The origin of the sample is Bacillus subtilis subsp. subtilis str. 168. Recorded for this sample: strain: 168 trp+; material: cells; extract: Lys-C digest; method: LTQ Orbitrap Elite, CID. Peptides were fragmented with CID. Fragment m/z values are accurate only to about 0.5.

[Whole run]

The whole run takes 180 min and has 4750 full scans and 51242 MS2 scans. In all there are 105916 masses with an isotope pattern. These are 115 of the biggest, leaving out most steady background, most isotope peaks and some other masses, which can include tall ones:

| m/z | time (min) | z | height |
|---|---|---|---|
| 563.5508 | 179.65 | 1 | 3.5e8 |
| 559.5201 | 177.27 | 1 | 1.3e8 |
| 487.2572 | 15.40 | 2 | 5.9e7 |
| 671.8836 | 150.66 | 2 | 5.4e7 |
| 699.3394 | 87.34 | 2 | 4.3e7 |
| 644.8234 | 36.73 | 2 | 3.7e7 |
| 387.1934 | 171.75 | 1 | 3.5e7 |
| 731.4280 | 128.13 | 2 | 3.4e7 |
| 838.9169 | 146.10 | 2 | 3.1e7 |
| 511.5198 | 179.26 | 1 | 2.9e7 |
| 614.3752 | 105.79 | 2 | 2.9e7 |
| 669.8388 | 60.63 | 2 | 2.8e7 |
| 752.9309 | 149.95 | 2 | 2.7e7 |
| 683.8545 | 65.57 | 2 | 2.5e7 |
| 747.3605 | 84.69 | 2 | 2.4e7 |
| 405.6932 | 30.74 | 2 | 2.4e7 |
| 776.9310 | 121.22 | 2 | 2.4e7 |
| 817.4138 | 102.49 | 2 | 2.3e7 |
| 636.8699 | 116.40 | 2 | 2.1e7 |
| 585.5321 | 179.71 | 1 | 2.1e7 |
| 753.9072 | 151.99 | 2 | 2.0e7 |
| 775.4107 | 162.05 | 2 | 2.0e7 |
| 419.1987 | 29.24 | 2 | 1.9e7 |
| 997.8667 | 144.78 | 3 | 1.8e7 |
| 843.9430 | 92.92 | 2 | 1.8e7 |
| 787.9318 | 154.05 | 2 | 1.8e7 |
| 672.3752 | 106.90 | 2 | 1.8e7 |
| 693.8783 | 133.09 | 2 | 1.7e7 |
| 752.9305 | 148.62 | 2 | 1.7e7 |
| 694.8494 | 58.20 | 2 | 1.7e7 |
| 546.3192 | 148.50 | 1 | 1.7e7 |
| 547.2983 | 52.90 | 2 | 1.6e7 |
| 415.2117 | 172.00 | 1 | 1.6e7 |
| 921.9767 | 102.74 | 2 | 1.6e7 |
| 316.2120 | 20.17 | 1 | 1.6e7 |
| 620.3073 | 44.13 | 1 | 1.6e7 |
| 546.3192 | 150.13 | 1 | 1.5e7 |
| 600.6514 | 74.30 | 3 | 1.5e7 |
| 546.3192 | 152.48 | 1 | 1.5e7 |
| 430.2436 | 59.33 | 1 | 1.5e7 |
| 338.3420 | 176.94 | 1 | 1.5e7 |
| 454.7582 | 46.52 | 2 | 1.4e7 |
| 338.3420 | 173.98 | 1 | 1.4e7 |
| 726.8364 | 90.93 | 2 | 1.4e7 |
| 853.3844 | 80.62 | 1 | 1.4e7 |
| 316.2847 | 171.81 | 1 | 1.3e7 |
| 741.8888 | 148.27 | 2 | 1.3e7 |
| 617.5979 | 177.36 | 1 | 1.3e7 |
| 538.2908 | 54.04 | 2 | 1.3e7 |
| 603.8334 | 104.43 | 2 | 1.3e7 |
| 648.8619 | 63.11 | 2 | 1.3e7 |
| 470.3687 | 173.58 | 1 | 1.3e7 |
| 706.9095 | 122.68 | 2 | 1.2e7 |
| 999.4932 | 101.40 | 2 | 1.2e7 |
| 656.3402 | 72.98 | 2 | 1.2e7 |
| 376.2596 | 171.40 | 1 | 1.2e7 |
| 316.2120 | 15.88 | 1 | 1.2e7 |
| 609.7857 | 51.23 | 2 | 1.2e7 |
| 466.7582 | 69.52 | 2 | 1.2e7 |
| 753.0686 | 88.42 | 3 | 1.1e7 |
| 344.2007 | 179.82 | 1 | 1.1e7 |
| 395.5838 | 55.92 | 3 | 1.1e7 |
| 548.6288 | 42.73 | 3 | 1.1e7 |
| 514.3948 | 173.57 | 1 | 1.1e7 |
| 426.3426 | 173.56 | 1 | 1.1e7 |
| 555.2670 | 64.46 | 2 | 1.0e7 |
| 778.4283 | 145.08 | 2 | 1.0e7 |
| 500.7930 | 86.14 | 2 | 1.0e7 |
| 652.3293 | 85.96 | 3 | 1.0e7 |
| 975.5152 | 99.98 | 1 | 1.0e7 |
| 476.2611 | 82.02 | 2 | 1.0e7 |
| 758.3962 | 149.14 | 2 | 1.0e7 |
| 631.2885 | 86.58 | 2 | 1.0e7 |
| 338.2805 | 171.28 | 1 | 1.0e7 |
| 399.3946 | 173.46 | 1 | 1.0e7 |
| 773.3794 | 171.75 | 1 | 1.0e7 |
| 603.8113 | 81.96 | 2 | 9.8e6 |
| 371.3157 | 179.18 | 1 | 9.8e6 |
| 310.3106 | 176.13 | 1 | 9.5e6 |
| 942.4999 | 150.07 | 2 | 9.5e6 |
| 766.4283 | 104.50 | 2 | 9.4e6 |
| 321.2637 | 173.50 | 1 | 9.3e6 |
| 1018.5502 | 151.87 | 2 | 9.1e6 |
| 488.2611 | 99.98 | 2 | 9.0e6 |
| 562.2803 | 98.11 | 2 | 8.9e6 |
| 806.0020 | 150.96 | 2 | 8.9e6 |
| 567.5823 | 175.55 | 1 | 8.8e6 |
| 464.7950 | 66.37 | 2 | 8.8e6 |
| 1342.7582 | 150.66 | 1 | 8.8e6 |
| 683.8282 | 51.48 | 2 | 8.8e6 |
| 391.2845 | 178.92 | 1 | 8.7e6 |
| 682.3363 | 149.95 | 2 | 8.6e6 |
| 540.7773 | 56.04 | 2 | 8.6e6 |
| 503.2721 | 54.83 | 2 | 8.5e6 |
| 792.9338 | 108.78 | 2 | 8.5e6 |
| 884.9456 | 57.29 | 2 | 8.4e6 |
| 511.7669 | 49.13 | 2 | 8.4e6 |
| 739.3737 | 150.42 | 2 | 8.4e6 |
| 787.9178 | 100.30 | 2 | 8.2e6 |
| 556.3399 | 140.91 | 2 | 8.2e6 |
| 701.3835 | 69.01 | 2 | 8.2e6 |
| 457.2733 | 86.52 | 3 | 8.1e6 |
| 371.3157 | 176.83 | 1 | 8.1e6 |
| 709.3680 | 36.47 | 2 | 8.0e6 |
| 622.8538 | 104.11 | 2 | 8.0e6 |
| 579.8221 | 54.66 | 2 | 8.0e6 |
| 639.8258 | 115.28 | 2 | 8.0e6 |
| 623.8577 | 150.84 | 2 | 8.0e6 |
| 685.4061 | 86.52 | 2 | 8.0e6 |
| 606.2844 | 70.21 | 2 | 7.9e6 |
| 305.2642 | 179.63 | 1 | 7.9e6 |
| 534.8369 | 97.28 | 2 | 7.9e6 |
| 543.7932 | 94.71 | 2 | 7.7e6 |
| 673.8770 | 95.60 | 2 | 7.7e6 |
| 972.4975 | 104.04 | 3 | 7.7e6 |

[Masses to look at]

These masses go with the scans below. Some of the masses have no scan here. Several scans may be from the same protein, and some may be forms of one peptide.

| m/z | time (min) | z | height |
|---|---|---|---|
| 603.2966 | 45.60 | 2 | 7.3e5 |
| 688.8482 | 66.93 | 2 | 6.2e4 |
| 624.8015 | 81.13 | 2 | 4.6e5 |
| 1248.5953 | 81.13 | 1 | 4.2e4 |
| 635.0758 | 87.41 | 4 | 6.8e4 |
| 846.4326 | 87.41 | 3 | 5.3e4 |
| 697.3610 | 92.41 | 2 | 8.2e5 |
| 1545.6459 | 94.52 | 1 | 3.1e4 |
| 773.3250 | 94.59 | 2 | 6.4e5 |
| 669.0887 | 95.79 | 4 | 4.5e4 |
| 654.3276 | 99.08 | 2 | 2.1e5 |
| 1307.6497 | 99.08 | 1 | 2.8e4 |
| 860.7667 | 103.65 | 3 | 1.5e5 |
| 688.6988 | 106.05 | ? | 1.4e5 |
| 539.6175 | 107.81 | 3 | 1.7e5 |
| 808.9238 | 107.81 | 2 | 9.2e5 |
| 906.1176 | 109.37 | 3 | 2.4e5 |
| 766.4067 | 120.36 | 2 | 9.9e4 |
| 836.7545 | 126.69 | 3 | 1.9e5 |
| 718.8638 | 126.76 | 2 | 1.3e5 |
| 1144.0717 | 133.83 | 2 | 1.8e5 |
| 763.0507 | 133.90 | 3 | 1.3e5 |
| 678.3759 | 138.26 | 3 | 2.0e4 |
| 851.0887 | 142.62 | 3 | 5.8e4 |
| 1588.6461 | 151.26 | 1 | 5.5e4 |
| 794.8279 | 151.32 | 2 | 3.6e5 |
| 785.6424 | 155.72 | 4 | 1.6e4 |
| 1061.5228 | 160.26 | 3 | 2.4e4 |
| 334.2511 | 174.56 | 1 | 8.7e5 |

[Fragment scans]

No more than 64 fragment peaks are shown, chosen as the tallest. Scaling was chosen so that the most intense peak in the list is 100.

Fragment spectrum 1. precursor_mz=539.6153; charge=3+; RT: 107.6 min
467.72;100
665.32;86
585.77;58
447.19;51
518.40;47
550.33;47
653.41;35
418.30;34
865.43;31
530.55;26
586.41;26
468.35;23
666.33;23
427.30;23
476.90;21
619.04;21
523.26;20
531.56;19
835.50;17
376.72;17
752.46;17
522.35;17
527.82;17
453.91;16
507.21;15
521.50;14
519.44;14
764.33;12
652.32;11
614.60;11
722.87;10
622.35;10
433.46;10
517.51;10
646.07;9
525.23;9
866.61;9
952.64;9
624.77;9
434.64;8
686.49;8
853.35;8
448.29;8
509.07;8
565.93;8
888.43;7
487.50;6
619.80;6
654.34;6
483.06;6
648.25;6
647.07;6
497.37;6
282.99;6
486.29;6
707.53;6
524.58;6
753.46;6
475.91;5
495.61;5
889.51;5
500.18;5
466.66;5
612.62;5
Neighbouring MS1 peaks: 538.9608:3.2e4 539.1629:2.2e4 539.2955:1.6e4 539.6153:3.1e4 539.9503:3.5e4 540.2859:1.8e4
Proposed sequence: no confident match

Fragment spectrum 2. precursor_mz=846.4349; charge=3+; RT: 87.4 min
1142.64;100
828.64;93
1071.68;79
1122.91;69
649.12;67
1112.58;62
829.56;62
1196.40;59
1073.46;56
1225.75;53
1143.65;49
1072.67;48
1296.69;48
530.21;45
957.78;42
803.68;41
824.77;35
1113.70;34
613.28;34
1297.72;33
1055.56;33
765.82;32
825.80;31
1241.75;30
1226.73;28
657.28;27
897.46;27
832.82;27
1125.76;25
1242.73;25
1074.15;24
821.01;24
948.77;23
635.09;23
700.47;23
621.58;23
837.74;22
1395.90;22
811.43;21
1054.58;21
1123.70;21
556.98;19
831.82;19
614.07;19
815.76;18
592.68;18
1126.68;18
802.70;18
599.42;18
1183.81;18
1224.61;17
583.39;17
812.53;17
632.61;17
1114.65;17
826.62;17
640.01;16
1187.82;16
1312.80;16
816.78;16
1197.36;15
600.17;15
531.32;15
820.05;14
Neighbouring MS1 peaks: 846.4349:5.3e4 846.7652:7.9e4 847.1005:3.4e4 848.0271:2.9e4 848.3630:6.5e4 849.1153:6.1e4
Proposed sequence: LEYRGYDSAGIAVANEQGIHVFK (high)
Source protein: Glutamine--fructose-6-phosphate aminotransferase [isomerizing] (glmS, P0CI73)
Labelled peaks: y6 (700.47); y7 (828.64); y8 (957.78); y9 (1071.68); y10 (1142.64); y11 (1241.75); y11²⁺ (621.58); y12 (1312.80); y12²⁺ (657.28); y16²⁺ (821.01); y21³⁺ (765.82); b7 (897.46); b9 (1055.56); b10 (1112.58); b10²⁺ (556.98); b11 (1225.75); b11²⁺ (613.28); b12 (1296.69); b12²⁺ (649.12); b13 (1395.90); b20²⁺ (1073.46); b21²⁺ (1122.91); b22²⁺ (1196.40); y9-NH3 (1054.58); b12-H2O²⁺ (640.01); y7+i (829.56); y9+i (1072.67); b10+i (1113.70); y10+i (1143.65); b11+i (1226.73); y11+i (1242.73); b12+i (1297.72)

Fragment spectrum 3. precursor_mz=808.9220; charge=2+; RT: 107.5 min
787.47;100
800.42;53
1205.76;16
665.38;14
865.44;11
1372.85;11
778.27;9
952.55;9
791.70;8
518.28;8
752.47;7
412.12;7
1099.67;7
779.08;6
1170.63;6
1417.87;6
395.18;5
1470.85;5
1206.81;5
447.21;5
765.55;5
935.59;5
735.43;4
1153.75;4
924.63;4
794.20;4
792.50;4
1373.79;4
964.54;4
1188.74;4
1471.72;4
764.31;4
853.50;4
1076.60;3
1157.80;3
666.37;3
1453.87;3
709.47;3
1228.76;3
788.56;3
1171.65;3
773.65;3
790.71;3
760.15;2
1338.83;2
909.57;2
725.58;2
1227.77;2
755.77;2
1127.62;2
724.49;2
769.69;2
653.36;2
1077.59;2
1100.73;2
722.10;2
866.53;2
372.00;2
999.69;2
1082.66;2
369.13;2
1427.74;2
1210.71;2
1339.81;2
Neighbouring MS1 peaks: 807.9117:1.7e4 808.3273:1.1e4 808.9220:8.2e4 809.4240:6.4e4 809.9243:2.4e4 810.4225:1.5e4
Proposed sequence: [Carbamyl]-RPDQLVTVFAGQDK (fairly high)
Source protein: Bacilliredoxin BrxB (brxB, P54534)
Labelled peaks: y4 (447.21); y5 (518.28); y6 (665.38); y8 (865.44); y9 (964.54); y11 (1205.76); y13 (1417.87); y13²⁺ (709.47); b3 (412.12); b5 (653.36); b6 (752.47); b7 (853.50); b8 (952.55); b9 (1099.67); b10 (1170.63); b11 (1227.77); b13 (1470.85); y11-NH3 (1188.74); b3-NH3 (395.18); b6-NH3 (735.43); b8-NH3 (935.59); b9-NH3 (1082.66); b11-NH3 (1210.71); a6 (724.49); y6+i (666.37); y8+i (866.53); b9+i (1100.73); b10+i (1171.65); y11+i (1206.81); b13+i (1471.72)

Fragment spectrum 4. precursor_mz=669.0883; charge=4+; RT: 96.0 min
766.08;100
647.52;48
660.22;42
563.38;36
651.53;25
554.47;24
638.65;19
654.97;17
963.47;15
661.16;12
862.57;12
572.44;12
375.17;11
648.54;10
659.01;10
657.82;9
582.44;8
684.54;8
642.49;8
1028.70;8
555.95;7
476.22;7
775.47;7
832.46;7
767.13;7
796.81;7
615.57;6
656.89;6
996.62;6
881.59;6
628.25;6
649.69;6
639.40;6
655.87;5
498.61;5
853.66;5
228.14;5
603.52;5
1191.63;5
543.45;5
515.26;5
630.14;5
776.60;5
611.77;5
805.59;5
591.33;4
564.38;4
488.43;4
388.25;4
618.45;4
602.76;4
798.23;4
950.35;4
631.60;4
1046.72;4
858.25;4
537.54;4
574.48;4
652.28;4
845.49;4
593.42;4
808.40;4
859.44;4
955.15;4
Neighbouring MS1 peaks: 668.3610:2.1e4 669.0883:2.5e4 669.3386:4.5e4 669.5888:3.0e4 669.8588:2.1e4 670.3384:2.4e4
Proposed sequence: EATARARDYFEGYPPSSPSFAILK (fairly high)
Source protein: Bacilliredoxin BrxB (brxB, P54534)
Labelled peaks: y7 (775.47); y8 (862.57); y10 (1046.72); b12²⁺ (684.54); b13²⁺ (766.08); y8-NH3 (845.49); y11²⁺ or a6 (572.44); b6-H2O or b10-H2O²⁺ (582.44); b18-H2O³⁺ or y6-H2O (660.22)

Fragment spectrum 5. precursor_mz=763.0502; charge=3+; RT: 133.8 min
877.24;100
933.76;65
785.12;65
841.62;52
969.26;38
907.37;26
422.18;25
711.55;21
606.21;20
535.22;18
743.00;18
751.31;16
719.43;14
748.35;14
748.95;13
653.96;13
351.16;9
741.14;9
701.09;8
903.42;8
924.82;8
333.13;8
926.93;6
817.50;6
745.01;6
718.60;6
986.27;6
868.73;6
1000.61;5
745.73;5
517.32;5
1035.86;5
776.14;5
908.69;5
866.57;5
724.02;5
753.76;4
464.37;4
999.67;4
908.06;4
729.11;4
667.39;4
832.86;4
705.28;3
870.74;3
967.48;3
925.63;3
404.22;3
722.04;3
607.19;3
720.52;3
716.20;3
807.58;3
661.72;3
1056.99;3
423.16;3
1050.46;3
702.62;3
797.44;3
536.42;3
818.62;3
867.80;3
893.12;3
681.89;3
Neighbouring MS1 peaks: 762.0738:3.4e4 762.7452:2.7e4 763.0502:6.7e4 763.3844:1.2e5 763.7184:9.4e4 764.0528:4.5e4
Proposed sequence: [Carbamyl]-GSYAIALFDNDNRETIFVAK (fairly high)
Source protein: Glutamine--fructose-6-phosphate aminotransferase [isomerizing] (glmS, P0CI73)
Labelled peaks: y4 (464.37); y7 (807.58); y12²⁺ (711.55); y13²⁺ (785.12); y14²⁺ (841.62); y15²⁺ (877.24); y16²⁺ (933.76); y17²⁺ (969.26); y18³⁺ (701.09); b3 (351.16); b4 (422.18); b5 (535.22); b6 (606.21); b7 (719.43); b8 (866.57); b13²⁺ (741.14); b3-H2O (333.13); b16-H2O²⁺ (903.42); y11²⁺ or b12-H2O²⁺ (653.96); b4+i (423.16); b5+i (536.42); b6+i (607.19); b7+i (720.52)

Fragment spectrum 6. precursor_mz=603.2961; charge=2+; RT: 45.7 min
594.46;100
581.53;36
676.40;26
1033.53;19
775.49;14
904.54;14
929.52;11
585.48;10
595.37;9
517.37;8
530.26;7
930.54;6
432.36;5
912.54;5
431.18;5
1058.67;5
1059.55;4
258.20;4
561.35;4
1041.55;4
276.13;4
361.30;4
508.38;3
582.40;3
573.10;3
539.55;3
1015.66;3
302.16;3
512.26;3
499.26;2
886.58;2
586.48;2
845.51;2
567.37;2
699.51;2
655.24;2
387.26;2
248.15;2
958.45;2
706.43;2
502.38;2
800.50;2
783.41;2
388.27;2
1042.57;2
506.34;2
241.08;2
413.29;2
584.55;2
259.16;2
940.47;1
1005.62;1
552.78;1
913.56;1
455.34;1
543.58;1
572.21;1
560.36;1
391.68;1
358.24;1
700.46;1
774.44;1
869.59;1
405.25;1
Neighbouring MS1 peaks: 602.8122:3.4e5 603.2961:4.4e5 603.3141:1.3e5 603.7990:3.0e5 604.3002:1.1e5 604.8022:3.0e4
Proposed sequence: TAEEVDEALTK (high)
Source protein: Bacilliredoxin BrxB (brxB, P54534)
Labelled peaks: y2 (248.15); y3 (361.30); y4 (432.36); y5 (561.35); y6 (676.40); y7 (775.49); y8 (904.54); y9 (1033.53); y9²⁺ (517.37); b3 (302.16); b4 (431.18); b5 (530.26); b8 (845.51); b9 (958.45); b10 (1059.55); y8-H2O (886.58); y9-H2O (1015.66); b5-H2O (512.26); b10-H2O (1041.55); precursor-H2O²⁺ (594.46); b10-H2O+i (1042.57)

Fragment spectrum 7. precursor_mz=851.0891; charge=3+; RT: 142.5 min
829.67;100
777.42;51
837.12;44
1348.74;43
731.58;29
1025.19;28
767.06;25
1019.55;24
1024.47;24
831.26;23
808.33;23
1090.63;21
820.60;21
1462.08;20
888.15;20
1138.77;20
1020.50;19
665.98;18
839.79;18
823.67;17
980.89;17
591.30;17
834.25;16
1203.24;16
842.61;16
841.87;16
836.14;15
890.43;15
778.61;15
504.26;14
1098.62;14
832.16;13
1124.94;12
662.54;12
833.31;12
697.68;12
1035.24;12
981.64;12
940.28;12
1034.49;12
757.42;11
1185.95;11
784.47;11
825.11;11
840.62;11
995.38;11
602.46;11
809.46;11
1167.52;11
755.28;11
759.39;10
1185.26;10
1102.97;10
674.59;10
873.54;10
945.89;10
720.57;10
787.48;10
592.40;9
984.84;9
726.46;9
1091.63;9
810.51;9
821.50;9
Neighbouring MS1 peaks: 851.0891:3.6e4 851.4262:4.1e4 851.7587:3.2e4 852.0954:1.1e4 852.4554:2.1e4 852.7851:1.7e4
Proposed sequence: [Carbamyl]-NLDGDVITRASYIAELDASDIEK (low)
Source protein: Glutamine--fructose-6-phosphate aminotransferase [isomerizing] (glmS, P0CI73), if the peptide is right
Labelled peaks: y4 (504.26); y5 (591.30); y6 (662.54); y7 (777.42); y8 (890.43); y9 (1019.55); y10 (1090.63); y11²⁺ (602.46); b10 (1098.62); b12 (1348.74); b13²⁺ (731.58); b14²⁺ (767.06); b16²⁺ (888.15); b17²⁺ (945.89); b19²⁺ (1024.47); b21²⁺ (1138.77); b22²⁺ (1203.24); y7-H2O (759.39); y7+i (778.61); y9+i (1020.50); y10+i (1091.63)

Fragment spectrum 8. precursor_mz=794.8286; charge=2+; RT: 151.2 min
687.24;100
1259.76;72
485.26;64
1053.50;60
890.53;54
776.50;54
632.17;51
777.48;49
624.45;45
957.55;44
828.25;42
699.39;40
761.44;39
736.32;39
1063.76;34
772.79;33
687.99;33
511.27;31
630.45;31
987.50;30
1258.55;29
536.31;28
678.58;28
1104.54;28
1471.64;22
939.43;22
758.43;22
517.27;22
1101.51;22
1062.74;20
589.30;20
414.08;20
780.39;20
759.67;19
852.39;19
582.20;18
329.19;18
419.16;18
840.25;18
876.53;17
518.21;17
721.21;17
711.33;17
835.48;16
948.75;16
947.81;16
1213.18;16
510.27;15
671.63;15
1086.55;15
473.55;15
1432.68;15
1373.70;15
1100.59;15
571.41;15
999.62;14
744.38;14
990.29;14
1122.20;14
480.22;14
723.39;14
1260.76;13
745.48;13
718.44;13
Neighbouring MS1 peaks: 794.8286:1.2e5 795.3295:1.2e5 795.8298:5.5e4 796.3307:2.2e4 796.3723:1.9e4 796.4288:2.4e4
Proposed sequence: [Carbamyl]-LQEAFEEYC[Carbamidomethyl]EEV (fairly high)
Source protein: Bacilliredoxin BrxB (brxB, P54534)
Labelled peaks: y4 (536.31); y5 (699.39); y6 (828.25); y7 (957.55); y8 (1104.54); y11 (1432.68); b4 (485.26); b6 (761.44); b7 (890.53); b8 (1053.50); b11 (1471.64); y7-H2O (939.43); b6-NH3 (744.38)

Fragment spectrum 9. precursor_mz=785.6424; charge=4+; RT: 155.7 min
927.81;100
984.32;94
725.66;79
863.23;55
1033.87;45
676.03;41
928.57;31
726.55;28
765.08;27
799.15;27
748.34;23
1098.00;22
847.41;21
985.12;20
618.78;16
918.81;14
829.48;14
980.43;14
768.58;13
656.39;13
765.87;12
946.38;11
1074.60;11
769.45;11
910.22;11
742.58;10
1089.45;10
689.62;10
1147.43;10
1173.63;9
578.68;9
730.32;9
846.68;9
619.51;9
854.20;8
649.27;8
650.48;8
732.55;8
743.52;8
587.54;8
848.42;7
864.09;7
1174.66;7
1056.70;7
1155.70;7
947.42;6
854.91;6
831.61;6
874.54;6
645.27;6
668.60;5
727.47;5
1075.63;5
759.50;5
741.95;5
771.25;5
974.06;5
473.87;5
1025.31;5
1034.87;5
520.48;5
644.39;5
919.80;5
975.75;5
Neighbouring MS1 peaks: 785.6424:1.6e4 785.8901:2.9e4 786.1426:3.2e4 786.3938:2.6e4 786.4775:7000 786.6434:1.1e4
Proposed sequence: SDTDTEVVVQVIEQFVNGGLETEEAFRK (high)
Source protein: Glutamine--fructose-6-phosphate aminotransferase [isomerizing] (glmS, P0CI73)
Labelled peaks: y12²⁺ (676.03); y13²⁺ (725.66); y14²⁺ (799.15); y15²⁺ (863.23); y16²⁺ (927.81); y17²⁺ (984.32); y18²⁺ (1033.87); y18³⁺ (689.62); y19²⁺ (1098.00); y20²⁺ (1147.43); b6 (649.27); b7 (748.34); b8 (847.41); b9 (946.38); b10 (1074.60); b11 (1173.63); b7-H2O (730.32); b8-H2O (829.48); y16³⁺ or y11²⁺ (618.78); b8+i (848.42); b9+i (947.42); b10+i (1075.63); b11+i (1174.66)

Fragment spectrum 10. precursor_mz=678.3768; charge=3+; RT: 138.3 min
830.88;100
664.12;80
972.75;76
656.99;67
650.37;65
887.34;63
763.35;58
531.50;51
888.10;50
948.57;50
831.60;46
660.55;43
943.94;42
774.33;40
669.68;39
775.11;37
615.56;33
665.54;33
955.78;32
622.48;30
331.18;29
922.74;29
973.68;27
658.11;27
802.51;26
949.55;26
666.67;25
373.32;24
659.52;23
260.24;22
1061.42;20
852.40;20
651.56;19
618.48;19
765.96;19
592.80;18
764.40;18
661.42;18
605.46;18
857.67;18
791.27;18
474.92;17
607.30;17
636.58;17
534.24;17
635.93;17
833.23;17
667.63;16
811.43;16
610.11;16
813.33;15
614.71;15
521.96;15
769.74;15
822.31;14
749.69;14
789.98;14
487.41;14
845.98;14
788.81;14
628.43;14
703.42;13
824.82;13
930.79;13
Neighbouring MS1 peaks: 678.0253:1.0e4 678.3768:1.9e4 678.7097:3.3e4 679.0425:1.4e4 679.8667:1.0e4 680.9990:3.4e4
Proposed sequence: C[Carbamidomethyl]GIVGYIGQLDAK[Carbamyl]EILLK (fairly high)
Source protein: Glutamine--fructose-6-phosphate aminotransferase [isomerizing] (glmS, P0CI73)
Labelled peaks: y2 (260.24); y3 (373.32); y5 (615.56); y7 (857.67); y8 (972.75); y10²⁺ (607.30); y11²⁺ (635.93); y15²⁺ (852.40); b3 (331.18); b5 (487.41); b6 (650.37); b7 (763.35); b9 (948.57); b9²⁺ (474.92); b10 (1061.42); b10²⁺ (531.50); b15²⁺ (830.88); b16²⁺ (887.34); b17²⁺ (943.94); y13²⁺ or b14²⁺ (774.33); y14²⁺ or b8-H2O (802.51); b6+i (651.56); b7+i (764.40); b9+i (949.55); y8+i (973.68)

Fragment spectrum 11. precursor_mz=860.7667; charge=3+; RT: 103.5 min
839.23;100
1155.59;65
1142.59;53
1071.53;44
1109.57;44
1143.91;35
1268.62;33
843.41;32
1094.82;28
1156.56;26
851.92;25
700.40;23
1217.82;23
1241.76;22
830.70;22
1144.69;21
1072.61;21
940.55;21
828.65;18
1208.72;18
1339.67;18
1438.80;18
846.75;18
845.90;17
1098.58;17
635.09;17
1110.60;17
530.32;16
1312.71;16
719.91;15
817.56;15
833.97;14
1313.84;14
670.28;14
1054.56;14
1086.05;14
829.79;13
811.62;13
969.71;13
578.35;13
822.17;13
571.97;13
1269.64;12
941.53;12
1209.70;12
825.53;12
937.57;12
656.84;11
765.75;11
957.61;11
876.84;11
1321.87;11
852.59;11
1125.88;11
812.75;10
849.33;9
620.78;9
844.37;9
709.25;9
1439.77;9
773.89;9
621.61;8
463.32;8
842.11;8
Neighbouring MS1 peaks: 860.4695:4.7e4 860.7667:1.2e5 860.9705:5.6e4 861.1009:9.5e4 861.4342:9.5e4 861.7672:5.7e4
Compared with scan 2, the neutral mass is about 43.00 Da heavier. Shared peaks include that scan's y6, y7, y8, y9, y10, y11, y12 and y12²⁺. Shifted by that mass, divided by the ion's charge: that scan's b7 to 940.55, b9 to 1098.58, b10 to 1155.59, b10²⁺ to 578.35, b11 to 1268.62.
Proposed sequence: [Carbamyl]-LEYRGYDSAGIAVANEQGIHVFK (medium)
Source protein: Glutamine--fructose-6-phosphate aminotransferase [isomerizing] (glmS, P0CI73), if the peptide is right
Labelled peaks: y4 (530.32); y6 (700.40); y7 (828.65); y8 (957.61); y9 (1071.53); y10 (1142.59); y10²⁺ (571.97); y11 (1241.76); y12 (1312.71); y12²⁺ (656.84); b6 (825.53); b7 (940.55); b9 (1098.58); b10 (1155.59); b10²⁺ (578.35); b11 (1268.62); b11²⁺ (635.09); b12 (1339.67); b13 (1438.80); b13²⁺ (719.91); b18²⁺ (969.71); b20²⁺ (1094.82); b21²⁺ (1143.91); b22²⁺ (1217.82); b22-H2O²⁺ (1208.72); b7+i (941.53); y9+i (1072.61); b10+i (1156.56); b11+i (1269.64); y12+i (1313.84); b13+i (1439.77)

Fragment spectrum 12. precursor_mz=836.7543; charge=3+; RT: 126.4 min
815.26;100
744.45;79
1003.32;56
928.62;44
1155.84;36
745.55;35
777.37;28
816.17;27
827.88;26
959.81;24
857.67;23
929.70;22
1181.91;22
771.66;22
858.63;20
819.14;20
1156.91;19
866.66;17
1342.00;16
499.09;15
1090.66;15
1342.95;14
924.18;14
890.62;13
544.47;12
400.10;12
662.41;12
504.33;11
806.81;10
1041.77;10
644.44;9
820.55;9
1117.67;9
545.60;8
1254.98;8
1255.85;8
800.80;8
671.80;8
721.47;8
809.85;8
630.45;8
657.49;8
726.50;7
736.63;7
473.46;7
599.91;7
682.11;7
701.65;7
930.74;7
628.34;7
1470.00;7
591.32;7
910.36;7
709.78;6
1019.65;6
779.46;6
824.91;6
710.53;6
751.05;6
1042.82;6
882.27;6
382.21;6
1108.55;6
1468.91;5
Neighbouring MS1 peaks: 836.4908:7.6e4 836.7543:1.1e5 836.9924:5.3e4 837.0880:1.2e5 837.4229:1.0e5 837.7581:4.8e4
Proposed sequence: NLDGDVITRASYIAELDASDIEK (fairly high)
Source protein: Glutamine--fructose-6-phosphate aminotransferase [isomerizing] (glmS, P0CI73)
Labelled peaks: y4 (504.33); y5 (591.32); y6 (662.41); y7 (777.37); y8 (890.62); y9 (1019.65); y10 (1090.66); b4 (400.10); b16²⁺ (866.66); b17²⁺ (924.18); b18²⁺ (959.81); b19²⁺ (1003.32); b22²⁺ (1181.91); b4-H2O (382.21); b14-H2O²⁺ (736.63); b16-H2O²⁺ (857.67); y6-H2O or b12-H2O²⁺ (644.44)

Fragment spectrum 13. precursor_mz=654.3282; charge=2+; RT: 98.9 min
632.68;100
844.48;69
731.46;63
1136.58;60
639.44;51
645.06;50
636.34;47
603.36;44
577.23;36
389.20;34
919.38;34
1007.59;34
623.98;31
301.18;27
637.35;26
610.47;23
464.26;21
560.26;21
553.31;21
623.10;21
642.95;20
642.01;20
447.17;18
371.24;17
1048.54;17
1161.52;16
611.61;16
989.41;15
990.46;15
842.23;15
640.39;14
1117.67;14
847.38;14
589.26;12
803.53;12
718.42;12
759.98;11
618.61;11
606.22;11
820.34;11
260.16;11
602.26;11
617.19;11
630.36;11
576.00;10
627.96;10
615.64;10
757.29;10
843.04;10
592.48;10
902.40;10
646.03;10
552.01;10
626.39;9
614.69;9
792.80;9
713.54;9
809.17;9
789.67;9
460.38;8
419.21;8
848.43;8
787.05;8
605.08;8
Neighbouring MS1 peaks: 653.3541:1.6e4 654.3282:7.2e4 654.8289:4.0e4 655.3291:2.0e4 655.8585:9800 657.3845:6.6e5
Proposed sequence: [Carbamyl]-QEYLQDVELK (fairly high)
Source protein: Glutamine--fructose-6-phosphate aminotransferase [isomerizing] (glmS, P0CI73)
Labelled peaks: y2 (260.16); y3 (389.20); y5 (603.36); y6 (731.46); y7 (844.48); y8 (1007.59); y9 (1136.58); b2 (301.18); b3 (464.26); b4 (577.23); b6 (820.34); b7 (919.38); b8 (1048.54); b9 (1161.52); y3-H2O (371.24); b3-NH3 (447.17); b4-NH3 (560.26); b7-NH3 (902.40); precursor-H2O²⁺ (645.06)

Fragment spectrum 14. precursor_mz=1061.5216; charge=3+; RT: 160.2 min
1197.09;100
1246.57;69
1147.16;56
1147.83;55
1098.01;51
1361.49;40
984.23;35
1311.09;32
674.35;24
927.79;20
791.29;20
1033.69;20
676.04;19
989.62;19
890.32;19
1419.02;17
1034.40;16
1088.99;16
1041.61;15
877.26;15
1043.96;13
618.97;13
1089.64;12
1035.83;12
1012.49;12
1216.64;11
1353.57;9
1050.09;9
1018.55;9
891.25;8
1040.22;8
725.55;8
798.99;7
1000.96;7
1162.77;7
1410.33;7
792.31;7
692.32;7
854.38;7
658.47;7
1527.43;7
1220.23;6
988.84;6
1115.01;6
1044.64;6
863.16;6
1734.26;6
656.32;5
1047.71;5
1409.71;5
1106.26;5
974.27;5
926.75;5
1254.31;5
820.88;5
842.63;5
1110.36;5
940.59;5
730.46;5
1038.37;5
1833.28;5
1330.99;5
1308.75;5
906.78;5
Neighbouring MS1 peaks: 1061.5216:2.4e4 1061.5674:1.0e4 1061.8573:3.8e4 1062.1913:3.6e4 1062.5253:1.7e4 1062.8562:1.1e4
Relative to scan 9, the neutral mass is about 43.00 Da heavier. Recurring here: scan 9's y13²⁺, y14²⁺, y15²⁺, y16²⁺, y17²⁺, y18²⁺, y19²⁺ and y20²⁺. Moved by the same mass: scan 9's b6 to 692.32, b7 to 791.29, b8 to 890.32, b9 to 989.62, b11 to 1216.64.
Proposed sequence: [Carbamyl]-SDTDTEVVVQVIEQFVNGGLETEEAFRK (fairly high)
Source protein: Glutamine--fructose-6-phosphate aminotransferase [isomerizing] (glmS, P0CI73)
Labelled peaks: y12²⁺ (676.04); y13²⁺ (725.55); y14²⁺ (798.99); y15²⁺ (863.16); y16²⁺ (927.79); y17²⁺ (984.23); y18²⁺ (1033.69); y19²⁺ (1098.01); y20²⁺ (1147.16); y21²⁺ (1197.09); y22²⁺ (1246.57); y23²⁺ (1311.09); y24²⁺ (1361.49); y25²⁺ (1419.02); y27³⁺ (1018.55); b6 (692.32); b7 (791.29); b8 (890.32); b9 (989.62); b11 (1216.64); y25-H2O²⁺ (1409.71); b6-H2O (674.35); y11²⁺ or y16³⁺ (618.97); y27-H2O³⁺ or y27-NH3³⁺ (1012.49); y19-NH3²⁺ or y19-H2O²⁺ (1088.99); b7+i (792.31); b8+i (891.25)

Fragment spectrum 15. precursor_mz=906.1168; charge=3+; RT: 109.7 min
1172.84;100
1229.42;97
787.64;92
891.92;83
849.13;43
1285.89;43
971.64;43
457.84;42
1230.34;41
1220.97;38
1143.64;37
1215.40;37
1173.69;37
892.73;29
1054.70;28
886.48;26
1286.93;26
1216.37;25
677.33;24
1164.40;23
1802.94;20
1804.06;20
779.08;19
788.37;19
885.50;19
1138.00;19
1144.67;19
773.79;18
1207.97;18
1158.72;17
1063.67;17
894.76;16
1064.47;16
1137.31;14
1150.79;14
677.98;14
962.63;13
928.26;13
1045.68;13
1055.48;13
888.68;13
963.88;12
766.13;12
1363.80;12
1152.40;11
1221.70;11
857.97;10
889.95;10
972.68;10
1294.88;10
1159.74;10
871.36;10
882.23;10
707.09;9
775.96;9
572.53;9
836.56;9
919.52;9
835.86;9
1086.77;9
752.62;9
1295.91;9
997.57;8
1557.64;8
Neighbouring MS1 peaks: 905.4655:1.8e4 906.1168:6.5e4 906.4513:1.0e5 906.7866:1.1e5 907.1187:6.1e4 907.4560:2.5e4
Proposed sequence: [Carbamyl]-EATARARDYFEGYPPSSPSFAILK (low)
Source protein: Bacilliredoxin BrxB (brxB, P54534), if the peptide is right
Labelled peaks: y11 (1143.64); y13 (1363.80); y16 (1802.94); y23³⁺ (849.13); b8²⁺ (457.84); b11²⁺ (677.33); b13²⁺ (787.64); b14²⁺ (835.86); b16²⁺ (928.26); b17²⁺ (971.64); b19²⁺ (1063.67); b20²⁺ (1137.31); b21²⁺ (1172.84); b22²⁺ (1229.42); b23²⁺ (1285.89); b17-H2O²⁺ (962.63); b19-H2O²⁺ (1054.70); a8 (886.48); y11²⁺ or b5 (572.53); y11+i (1144.67); y16+i (1804.06)

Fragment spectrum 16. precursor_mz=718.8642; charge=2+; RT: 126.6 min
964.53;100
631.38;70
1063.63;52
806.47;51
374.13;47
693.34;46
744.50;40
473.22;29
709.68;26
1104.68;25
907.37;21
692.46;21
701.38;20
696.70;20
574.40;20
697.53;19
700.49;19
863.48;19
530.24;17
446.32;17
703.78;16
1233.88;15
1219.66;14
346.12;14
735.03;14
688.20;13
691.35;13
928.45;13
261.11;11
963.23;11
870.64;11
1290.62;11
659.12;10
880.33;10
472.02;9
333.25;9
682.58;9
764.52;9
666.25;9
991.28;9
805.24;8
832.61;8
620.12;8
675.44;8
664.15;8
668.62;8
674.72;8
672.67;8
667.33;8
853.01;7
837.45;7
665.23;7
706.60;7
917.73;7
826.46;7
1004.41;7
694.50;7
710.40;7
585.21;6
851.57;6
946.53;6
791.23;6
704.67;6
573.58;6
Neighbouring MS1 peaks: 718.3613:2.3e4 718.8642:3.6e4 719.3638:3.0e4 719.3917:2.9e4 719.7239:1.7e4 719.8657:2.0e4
Proposed sequence: [Carbamyl]-C[Carbamidomethyl]GIVGYIGQLDAK (fairly high)
Source protein: Glutamine--fructose-6-phosphate aminotransferase [isomerizing] (glmS, P0CI73)
Labelled peaks: y3 (333.25); y4 (446.32); y5 (574.40); y6 (631.38); y7 (744.50); y9 (964.53); y10 (1063.63); y12 (1233.88); b2 (261.11); b3 (374.13); b4 (473.22); b5 (530.24); b6 (693.34); b7 (806.47); b8 (863.48); b10 (1104.68); b11 (1219.66); b12 (1290.62); y9-H2O (946.53); a3 (346.12); b6+i (694.50)

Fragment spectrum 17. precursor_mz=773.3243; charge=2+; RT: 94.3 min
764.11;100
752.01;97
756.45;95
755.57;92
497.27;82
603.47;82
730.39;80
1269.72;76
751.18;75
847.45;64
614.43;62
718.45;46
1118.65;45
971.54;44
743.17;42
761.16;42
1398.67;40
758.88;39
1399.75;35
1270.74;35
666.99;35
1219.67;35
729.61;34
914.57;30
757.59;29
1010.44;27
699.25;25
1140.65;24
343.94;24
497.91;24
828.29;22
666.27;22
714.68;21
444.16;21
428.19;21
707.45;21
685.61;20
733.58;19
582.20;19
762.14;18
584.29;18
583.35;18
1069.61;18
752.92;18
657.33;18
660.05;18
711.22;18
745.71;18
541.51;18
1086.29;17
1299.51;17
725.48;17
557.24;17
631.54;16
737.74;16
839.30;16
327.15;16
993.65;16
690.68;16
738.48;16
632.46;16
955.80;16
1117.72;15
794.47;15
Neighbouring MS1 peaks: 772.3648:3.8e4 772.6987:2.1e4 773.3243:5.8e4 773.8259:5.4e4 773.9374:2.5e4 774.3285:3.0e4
Compared with scan 8, this peptide measures about 43.01 Da lighter. Shared peaks include scan 8's y5 and y6. Moved by the same mass: scan 8's b6 to 718.45, b7 to 847.45, b8 to 1010.44.
Proposed sequence: LQEAFEEYC[Carbamidomethyl]EEV (fairly high)
Source protein: Bacilliredoxin BrxB (brxB, P54534)
Labelled peaks: y5 (699.25); y6 (828.29); b6 (718.45); b7 (847.45); b8 (1010.44); b10 (1299.51); precursor-H2O²⁺ (764.11)

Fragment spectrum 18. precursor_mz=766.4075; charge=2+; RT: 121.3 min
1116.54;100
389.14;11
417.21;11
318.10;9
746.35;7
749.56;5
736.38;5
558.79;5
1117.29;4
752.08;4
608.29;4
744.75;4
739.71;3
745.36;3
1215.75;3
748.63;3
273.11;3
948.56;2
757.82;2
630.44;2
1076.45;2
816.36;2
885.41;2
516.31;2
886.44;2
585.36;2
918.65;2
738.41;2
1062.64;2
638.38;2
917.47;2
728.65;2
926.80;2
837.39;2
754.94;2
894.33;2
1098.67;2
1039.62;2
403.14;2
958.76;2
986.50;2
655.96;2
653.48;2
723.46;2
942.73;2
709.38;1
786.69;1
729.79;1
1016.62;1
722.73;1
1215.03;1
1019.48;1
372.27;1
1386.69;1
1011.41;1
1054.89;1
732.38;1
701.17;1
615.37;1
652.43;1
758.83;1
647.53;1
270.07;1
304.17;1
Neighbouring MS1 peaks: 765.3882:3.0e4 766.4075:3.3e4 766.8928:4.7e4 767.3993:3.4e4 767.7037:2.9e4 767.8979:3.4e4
Proposed sequence: [Carbamyl]-EMVIVTDDQVVIK (low)
Source protein: Glutamine--fructose-6-phosphate aminotransferase [isomerizing] (glmS, P0CI73), if the peptide is right
Labelled peaks: y7 (816.36); b4 (516.31)

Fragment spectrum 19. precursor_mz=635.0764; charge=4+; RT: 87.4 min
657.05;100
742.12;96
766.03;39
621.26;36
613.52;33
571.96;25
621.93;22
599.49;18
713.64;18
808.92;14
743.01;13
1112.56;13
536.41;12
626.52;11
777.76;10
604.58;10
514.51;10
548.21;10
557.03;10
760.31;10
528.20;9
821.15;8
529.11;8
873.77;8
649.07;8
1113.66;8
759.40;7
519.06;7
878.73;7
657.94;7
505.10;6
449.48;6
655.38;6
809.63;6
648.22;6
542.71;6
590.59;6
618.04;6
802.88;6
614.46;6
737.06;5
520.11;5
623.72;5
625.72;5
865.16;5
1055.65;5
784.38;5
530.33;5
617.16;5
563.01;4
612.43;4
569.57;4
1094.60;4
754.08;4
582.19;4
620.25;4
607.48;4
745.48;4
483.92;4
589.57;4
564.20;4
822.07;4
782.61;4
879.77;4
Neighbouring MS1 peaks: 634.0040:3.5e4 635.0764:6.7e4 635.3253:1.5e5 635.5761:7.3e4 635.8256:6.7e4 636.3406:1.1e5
Same neutral mass as scan 2, in a different charge state and at about the same time. Recurring here: scan 2's b10, b10²⁺, b11²⁺, y11²⁺, y12²⁺ and y21³⁺.
Proposed sequence: LEYRGYDSAGIAVANEQGIHVFK (high)
Source protein: Glutamine--fructose-6-phosphate aminotransferase [isomerizing] (glmS, P0CI73)
Labelled peaks: y9²⁺ (536.41); y10²⁺ (571.96); y11²⁺ (621.26); y12²⁺ (657.05); y13²⁺ (713.64); y14²⁺ (742.12); y15²⁺ (777.76); y21³⁺ (766.03); y22³⁺ (808.92); b9²⁺ (528.20); b10 (1112.56); b10²⁺ (557.03); b11²⁺ (613.52); b11-H2O²⁺ (604.58); b10+i (1113.66)

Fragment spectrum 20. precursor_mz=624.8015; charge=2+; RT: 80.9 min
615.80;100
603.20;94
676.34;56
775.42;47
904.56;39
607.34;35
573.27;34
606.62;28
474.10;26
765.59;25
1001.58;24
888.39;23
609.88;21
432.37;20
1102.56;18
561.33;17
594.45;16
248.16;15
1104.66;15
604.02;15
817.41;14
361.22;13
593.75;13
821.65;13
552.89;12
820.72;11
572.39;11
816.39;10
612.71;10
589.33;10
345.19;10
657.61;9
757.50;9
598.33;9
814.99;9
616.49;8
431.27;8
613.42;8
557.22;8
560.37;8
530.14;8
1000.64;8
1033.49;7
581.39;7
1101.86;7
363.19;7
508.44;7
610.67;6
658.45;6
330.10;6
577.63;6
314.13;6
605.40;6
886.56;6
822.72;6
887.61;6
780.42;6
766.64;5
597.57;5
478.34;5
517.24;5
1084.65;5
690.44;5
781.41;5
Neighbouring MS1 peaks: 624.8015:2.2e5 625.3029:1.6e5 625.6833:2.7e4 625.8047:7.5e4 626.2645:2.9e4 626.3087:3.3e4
Compared with scan 6, this peptide measures about 43.01 Da heavier. The peaks in common include scan 6's y3, y4, y5, y6, y7, y8, y9 and y9²⁺. Moved by the same mass: scan 6's b3 to 345.19, b4 to 474.10, b5 to 573.27, b8 to 888.39, b9 to 1001.58.
Proposed sequence: [Carbamyl]-TAEEVDEALTK (fairly high)
Source protein: Bacilliredoxin BrxB (brxB, P54534)
Labelled peaks: y2 (248.16); y3 (361.22); y4 (432.37); y5 (561.33); y6 (676.34); y7 (775.42); y8 (904.56); y9 (1033.49); y9²⁺ (517.24); y10 (1104.66); y10²⁺ (552.89); b3 (345.19); b4 (474.10); b5 (573.27); b7 (817.41); b8 (888.39); b9 (1001.58); b10 (1102.56); y7-H2O (757.50); y8-H2O (886.56); b10-H2O (1084.65); precursor-H2O²⁺ (615.80)

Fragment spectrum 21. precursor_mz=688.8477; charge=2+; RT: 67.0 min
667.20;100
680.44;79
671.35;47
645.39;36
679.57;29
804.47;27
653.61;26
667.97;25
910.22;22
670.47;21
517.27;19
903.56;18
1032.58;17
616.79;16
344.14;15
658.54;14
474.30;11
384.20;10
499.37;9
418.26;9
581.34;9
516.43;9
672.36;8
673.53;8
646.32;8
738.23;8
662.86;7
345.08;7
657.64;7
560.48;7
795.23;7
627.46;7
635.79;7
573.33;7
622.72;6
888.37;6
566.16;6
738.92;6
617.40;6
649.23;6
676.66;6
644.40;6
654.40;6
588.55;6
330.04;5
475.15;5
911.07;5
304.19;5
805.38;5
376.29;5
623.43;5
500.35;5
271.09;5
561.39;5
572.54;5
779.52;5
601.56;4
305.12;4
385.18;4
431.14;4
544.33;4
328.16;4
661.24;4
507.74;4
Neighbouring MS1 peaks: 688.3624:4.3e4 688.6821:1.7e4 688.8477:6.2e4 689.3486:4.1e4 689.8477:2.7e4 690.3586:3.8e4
Relative to scan 20, the neutral mass is about 128.09 Da heavier. Shared peaks include scan 20's b4, b5 and b8. Shifted by that mass: scan 20's y2 to 376.29 (y3 here), y4 to 560.48 (y5 here), y6 to 804.47 (y7 here), y7 to 903.56 (y8 here), y8 to 1032.58 (y9 here).
Proposed sequence: [Carbamyl]-TAEEVDEALTKK (fairly high)
Source protein: Bacilliredoxin BrxB (brxB, P54534)
Labelled peaks: y3 (376.29); y5 (560.48); y7 (804.47); y8 (903.56); y9 (1032.58); y9²⁺ (517.27); y10²⁺ (581.34); y11²⁺ (616.79); b4 (474.30); b5 (573.33); b8 (888.37); b6-H2O (670.47); y7+i (805.38)

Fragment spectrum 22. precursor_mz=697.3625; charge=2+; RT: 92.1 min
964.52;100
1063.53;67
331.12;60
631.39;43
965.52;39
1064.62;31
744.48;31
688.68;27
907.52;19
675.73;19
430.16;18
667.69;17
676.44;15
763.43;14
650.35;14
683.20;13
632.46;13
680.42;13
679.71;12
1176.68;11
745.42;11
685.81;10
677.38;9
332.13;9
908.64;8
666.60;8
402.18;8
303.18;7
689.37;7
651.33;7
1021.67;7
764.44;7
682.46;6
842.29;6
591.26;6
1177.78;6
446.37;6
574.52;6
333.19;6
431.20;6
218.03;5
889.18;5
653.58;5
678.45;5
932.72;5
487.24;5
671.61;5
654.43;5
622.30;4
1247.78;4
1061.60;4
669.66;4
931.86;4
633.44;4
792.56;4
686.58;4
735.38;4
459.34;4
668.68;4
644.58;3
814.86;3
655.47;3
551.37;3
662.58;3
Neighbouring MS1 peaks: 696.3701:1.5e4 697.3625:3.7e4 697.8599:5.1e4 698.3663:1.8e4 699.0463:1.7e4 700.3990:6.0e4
Against scan 16, this peptide measures about 43.00 Da lighter. Shared peaks include that scan's y3, y4, y6, y7, y9 and y10. Shifted by that mass: scan 16's b2 to 218.03, b3 to 331.12, b4 to 430.16, b5 to 487.24, b6 to 650.35.
Proposed sequence: C[Carbamidomethyl]GIVGYIGQLDAK (high)
Source protein: Glutamine--fructose-6-phosphate aminotransferase [isomerizing] (glmS, P0CI73)
Labelled peaks: y3 (333.19); y4 (446.37); y6 (631.39); y7 (744.48); y8 (907.52); y9 (964.52); y10 (1063.53); y11 (1176.68); b2 (218.03); b3 (331.12); b4 (430.16); b5 (487.24); b6 (650.35); b7 (763.43); b10 (1061.60); b12 (1247.78); a3 (303.18); a4 (402.18); a5 (459.34); a6 (622.30); a7 (735.38); precursor-H2O²⁺ (688.68); b4+i (431.20); y6+i (632.46); b6+i (651.33); b7+i (764.44); y8+i (908.64); y9+i (965.52); y10+i (1064.62); y11+i (1177.78)

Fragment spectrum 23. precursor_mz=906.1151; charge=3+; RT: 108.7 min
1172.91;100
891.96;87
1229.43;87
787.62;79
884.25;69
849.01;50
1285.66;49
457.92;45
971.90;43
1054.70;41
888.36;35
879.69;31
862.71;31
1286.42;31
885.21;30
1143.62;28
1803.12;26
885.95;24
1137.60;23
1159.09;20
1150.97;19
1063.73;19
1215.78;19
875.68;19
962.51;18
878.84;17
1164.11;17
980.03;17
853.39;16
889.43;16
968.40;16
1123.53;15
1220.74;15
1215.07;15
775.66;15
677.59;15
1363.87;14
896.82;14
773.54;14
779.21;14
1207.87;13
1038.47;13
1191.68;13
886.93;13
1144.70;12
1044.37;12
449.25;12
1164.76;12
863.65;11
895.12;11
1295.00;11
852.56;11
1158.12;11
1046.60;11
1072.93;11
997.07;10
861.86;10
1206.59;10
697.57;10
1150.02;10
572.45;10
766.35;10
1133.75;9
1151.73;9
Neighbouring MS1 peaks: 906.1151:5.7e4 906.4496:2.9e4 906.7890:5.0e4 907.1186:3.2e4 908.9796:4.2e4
Relative to scan 4, the neutral mass is about 43.00 Da heavier. Recurring here: scan 4's y7, y8 and y10. Moved by the same mass, divided by the ion's charge: that scan's b13²⁺ to 787.62.
Proposed sequence: [Carbamyl]-EATARARDYFEGYPPSSPSFAILK (medium)
Source protein: Bacilliredoxin BrxB (brxB, P54534), if the peptide is right
Labelled peaks: y7 (775.66); y8 (862.71); y10 (1046.60); y11 (1143.62); y13 (1363.87); y16 (1803.12); y23³⁺ (849.01); b5 (572.45); b8²⁺ (457.92); b11²⁺ (677.59); b13²⁺ (787.62); b15²⁺ (884.25); b17²⁺ (971.90); b19²⁺ (1063.73); b21²⁺ (1172.91); b22²⁺ (1229.43); b23²⁺ (1285.66); b15-H2O²⁺ (875.68); b19-H2O²⁺ (1054.70); y8+i (863.65); y11+i (1144.70)

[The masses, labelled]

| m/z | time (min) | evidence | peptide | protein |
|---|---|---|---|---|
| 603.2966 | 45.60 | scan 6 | TAEEVDEALTK | brxB |
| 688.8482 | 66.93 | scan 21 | [Carbamyl]-TAEEVDEALTKK | brxB |
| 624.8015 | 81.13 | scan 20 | [Carbamyl]-TAEEVDEALTK | brxB |
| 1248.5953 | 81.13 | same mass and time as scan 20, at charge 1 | [Carbamyl]-TAEEVDEALTK | brxB |
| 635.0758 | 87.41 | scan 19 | LEYRGYDSAGIAVANEQGIHVFK | glmS |
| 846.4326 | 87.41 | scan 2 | LEYRGYDSAGIAVANEQGIHVFK | glmS |
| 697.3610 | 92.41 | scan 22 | C[Carbamidomethyl]GIVGYIGQLDAK | glmS |
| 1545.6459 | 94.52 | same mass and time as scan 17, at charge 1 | LQEAFEEYC[Carbamidomethyl]EEV | brxB |
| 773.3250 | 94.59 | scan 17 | LQEAFEEYC[Carbamidomethyl]EEV | brxB |
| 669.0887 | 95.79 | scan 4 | EATARARDYFEGYPPSSPSFAILK | brxB |
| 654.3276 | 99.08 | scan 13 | [Carbamyl]-QEYLQDVELK | glmS |
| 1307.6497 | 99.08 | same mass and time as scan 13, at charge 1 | [Carbamyl]-QEYLQDVELK | glmS |
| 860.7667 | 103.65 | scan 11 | [Carbamyl]-LEYRGYDSAGIAVANEQGIHVFK (uncertain) | glmS, if the peptide is right |
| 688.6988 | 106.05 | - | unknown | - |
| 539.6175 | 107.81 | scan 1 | unknown | - |
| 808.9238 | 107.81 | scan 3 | [Carbamyl]-RPDQLVTVFAGQDK | brxB |
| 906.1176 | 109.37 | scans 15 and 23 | [Carbamyl]-EATARARDYFEGYPPSSPSFAILK (uncertain) | brxB, if the peptide is right |
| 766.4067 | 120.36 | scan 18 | [Carbamyl]-EMVIVTDDQVVIK (only a guess) | glmS, if the peptide is right |
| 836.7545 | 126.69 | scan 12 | NLDGDVITRASYIAELDASDIEK | glmS |
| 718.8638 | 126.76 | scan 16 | [Carbamyl]-C[Carbamidomethyl]GIVGYIGQLDAK | glmS |
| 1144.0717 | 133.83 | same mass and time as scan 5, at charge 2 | [Carbamyl]-GSYAIALFDNDNRETIFVAK | glmS |
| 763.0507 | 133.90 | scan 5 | [Carbamyl]-GSYAIALFDNDNRETIFVAK | glmS |
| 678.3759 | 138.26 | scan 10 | C[Carbamidomethyl]GIVGYIGQLDAK[Carbamyl]EILLK | glmS |
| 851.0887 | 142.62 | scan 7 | [Carbamyl]-NLDGDVITRASYIAELDASDIEK (only a guess) | glmS, if the peptide is right |
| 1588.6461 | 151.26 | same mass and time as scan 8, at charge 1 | [Carbamyl]-LQEAFEEYC[Carbamidomethyl]EEV | brxB |
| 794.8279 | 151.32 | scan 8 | [Carbamyl]-LQEAFEEYC[Carbamidomethyl]EEV | brxB |
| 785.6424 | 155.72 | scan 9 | SDTDTEVVVQVIEQFVNGGLETEEAFRK | glmS |
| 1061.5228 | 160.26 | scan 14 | [Carbamyl]-SDTDTEVVVQVIEQFVNGGLETEEAFRK | glmS |
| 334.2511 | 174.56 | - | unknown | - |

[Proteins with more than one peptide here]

- Scans 2, 5, 9, 10, 12, 13, 14, 16, 19 and 22: 7 peptides of Glutamine--fructose-6-phosphate aminotransferase [isomerizing] (glmS, P0CI73). These scans cover residues 2-19, 24-46, 110-147, 154-173 and 223-245 of its 600 residues. Scans 7, 11 and 18 may belong here too.
- Scans 3, 4, 6, 8, 17, 20 and 21: 5 peptides of Bacilliredoxin BrxB (brxB, P54534). These scans cover residues 30-41, 72-109 and 134-145 of its 145 residues. Scans 15 and 23 may belong here too.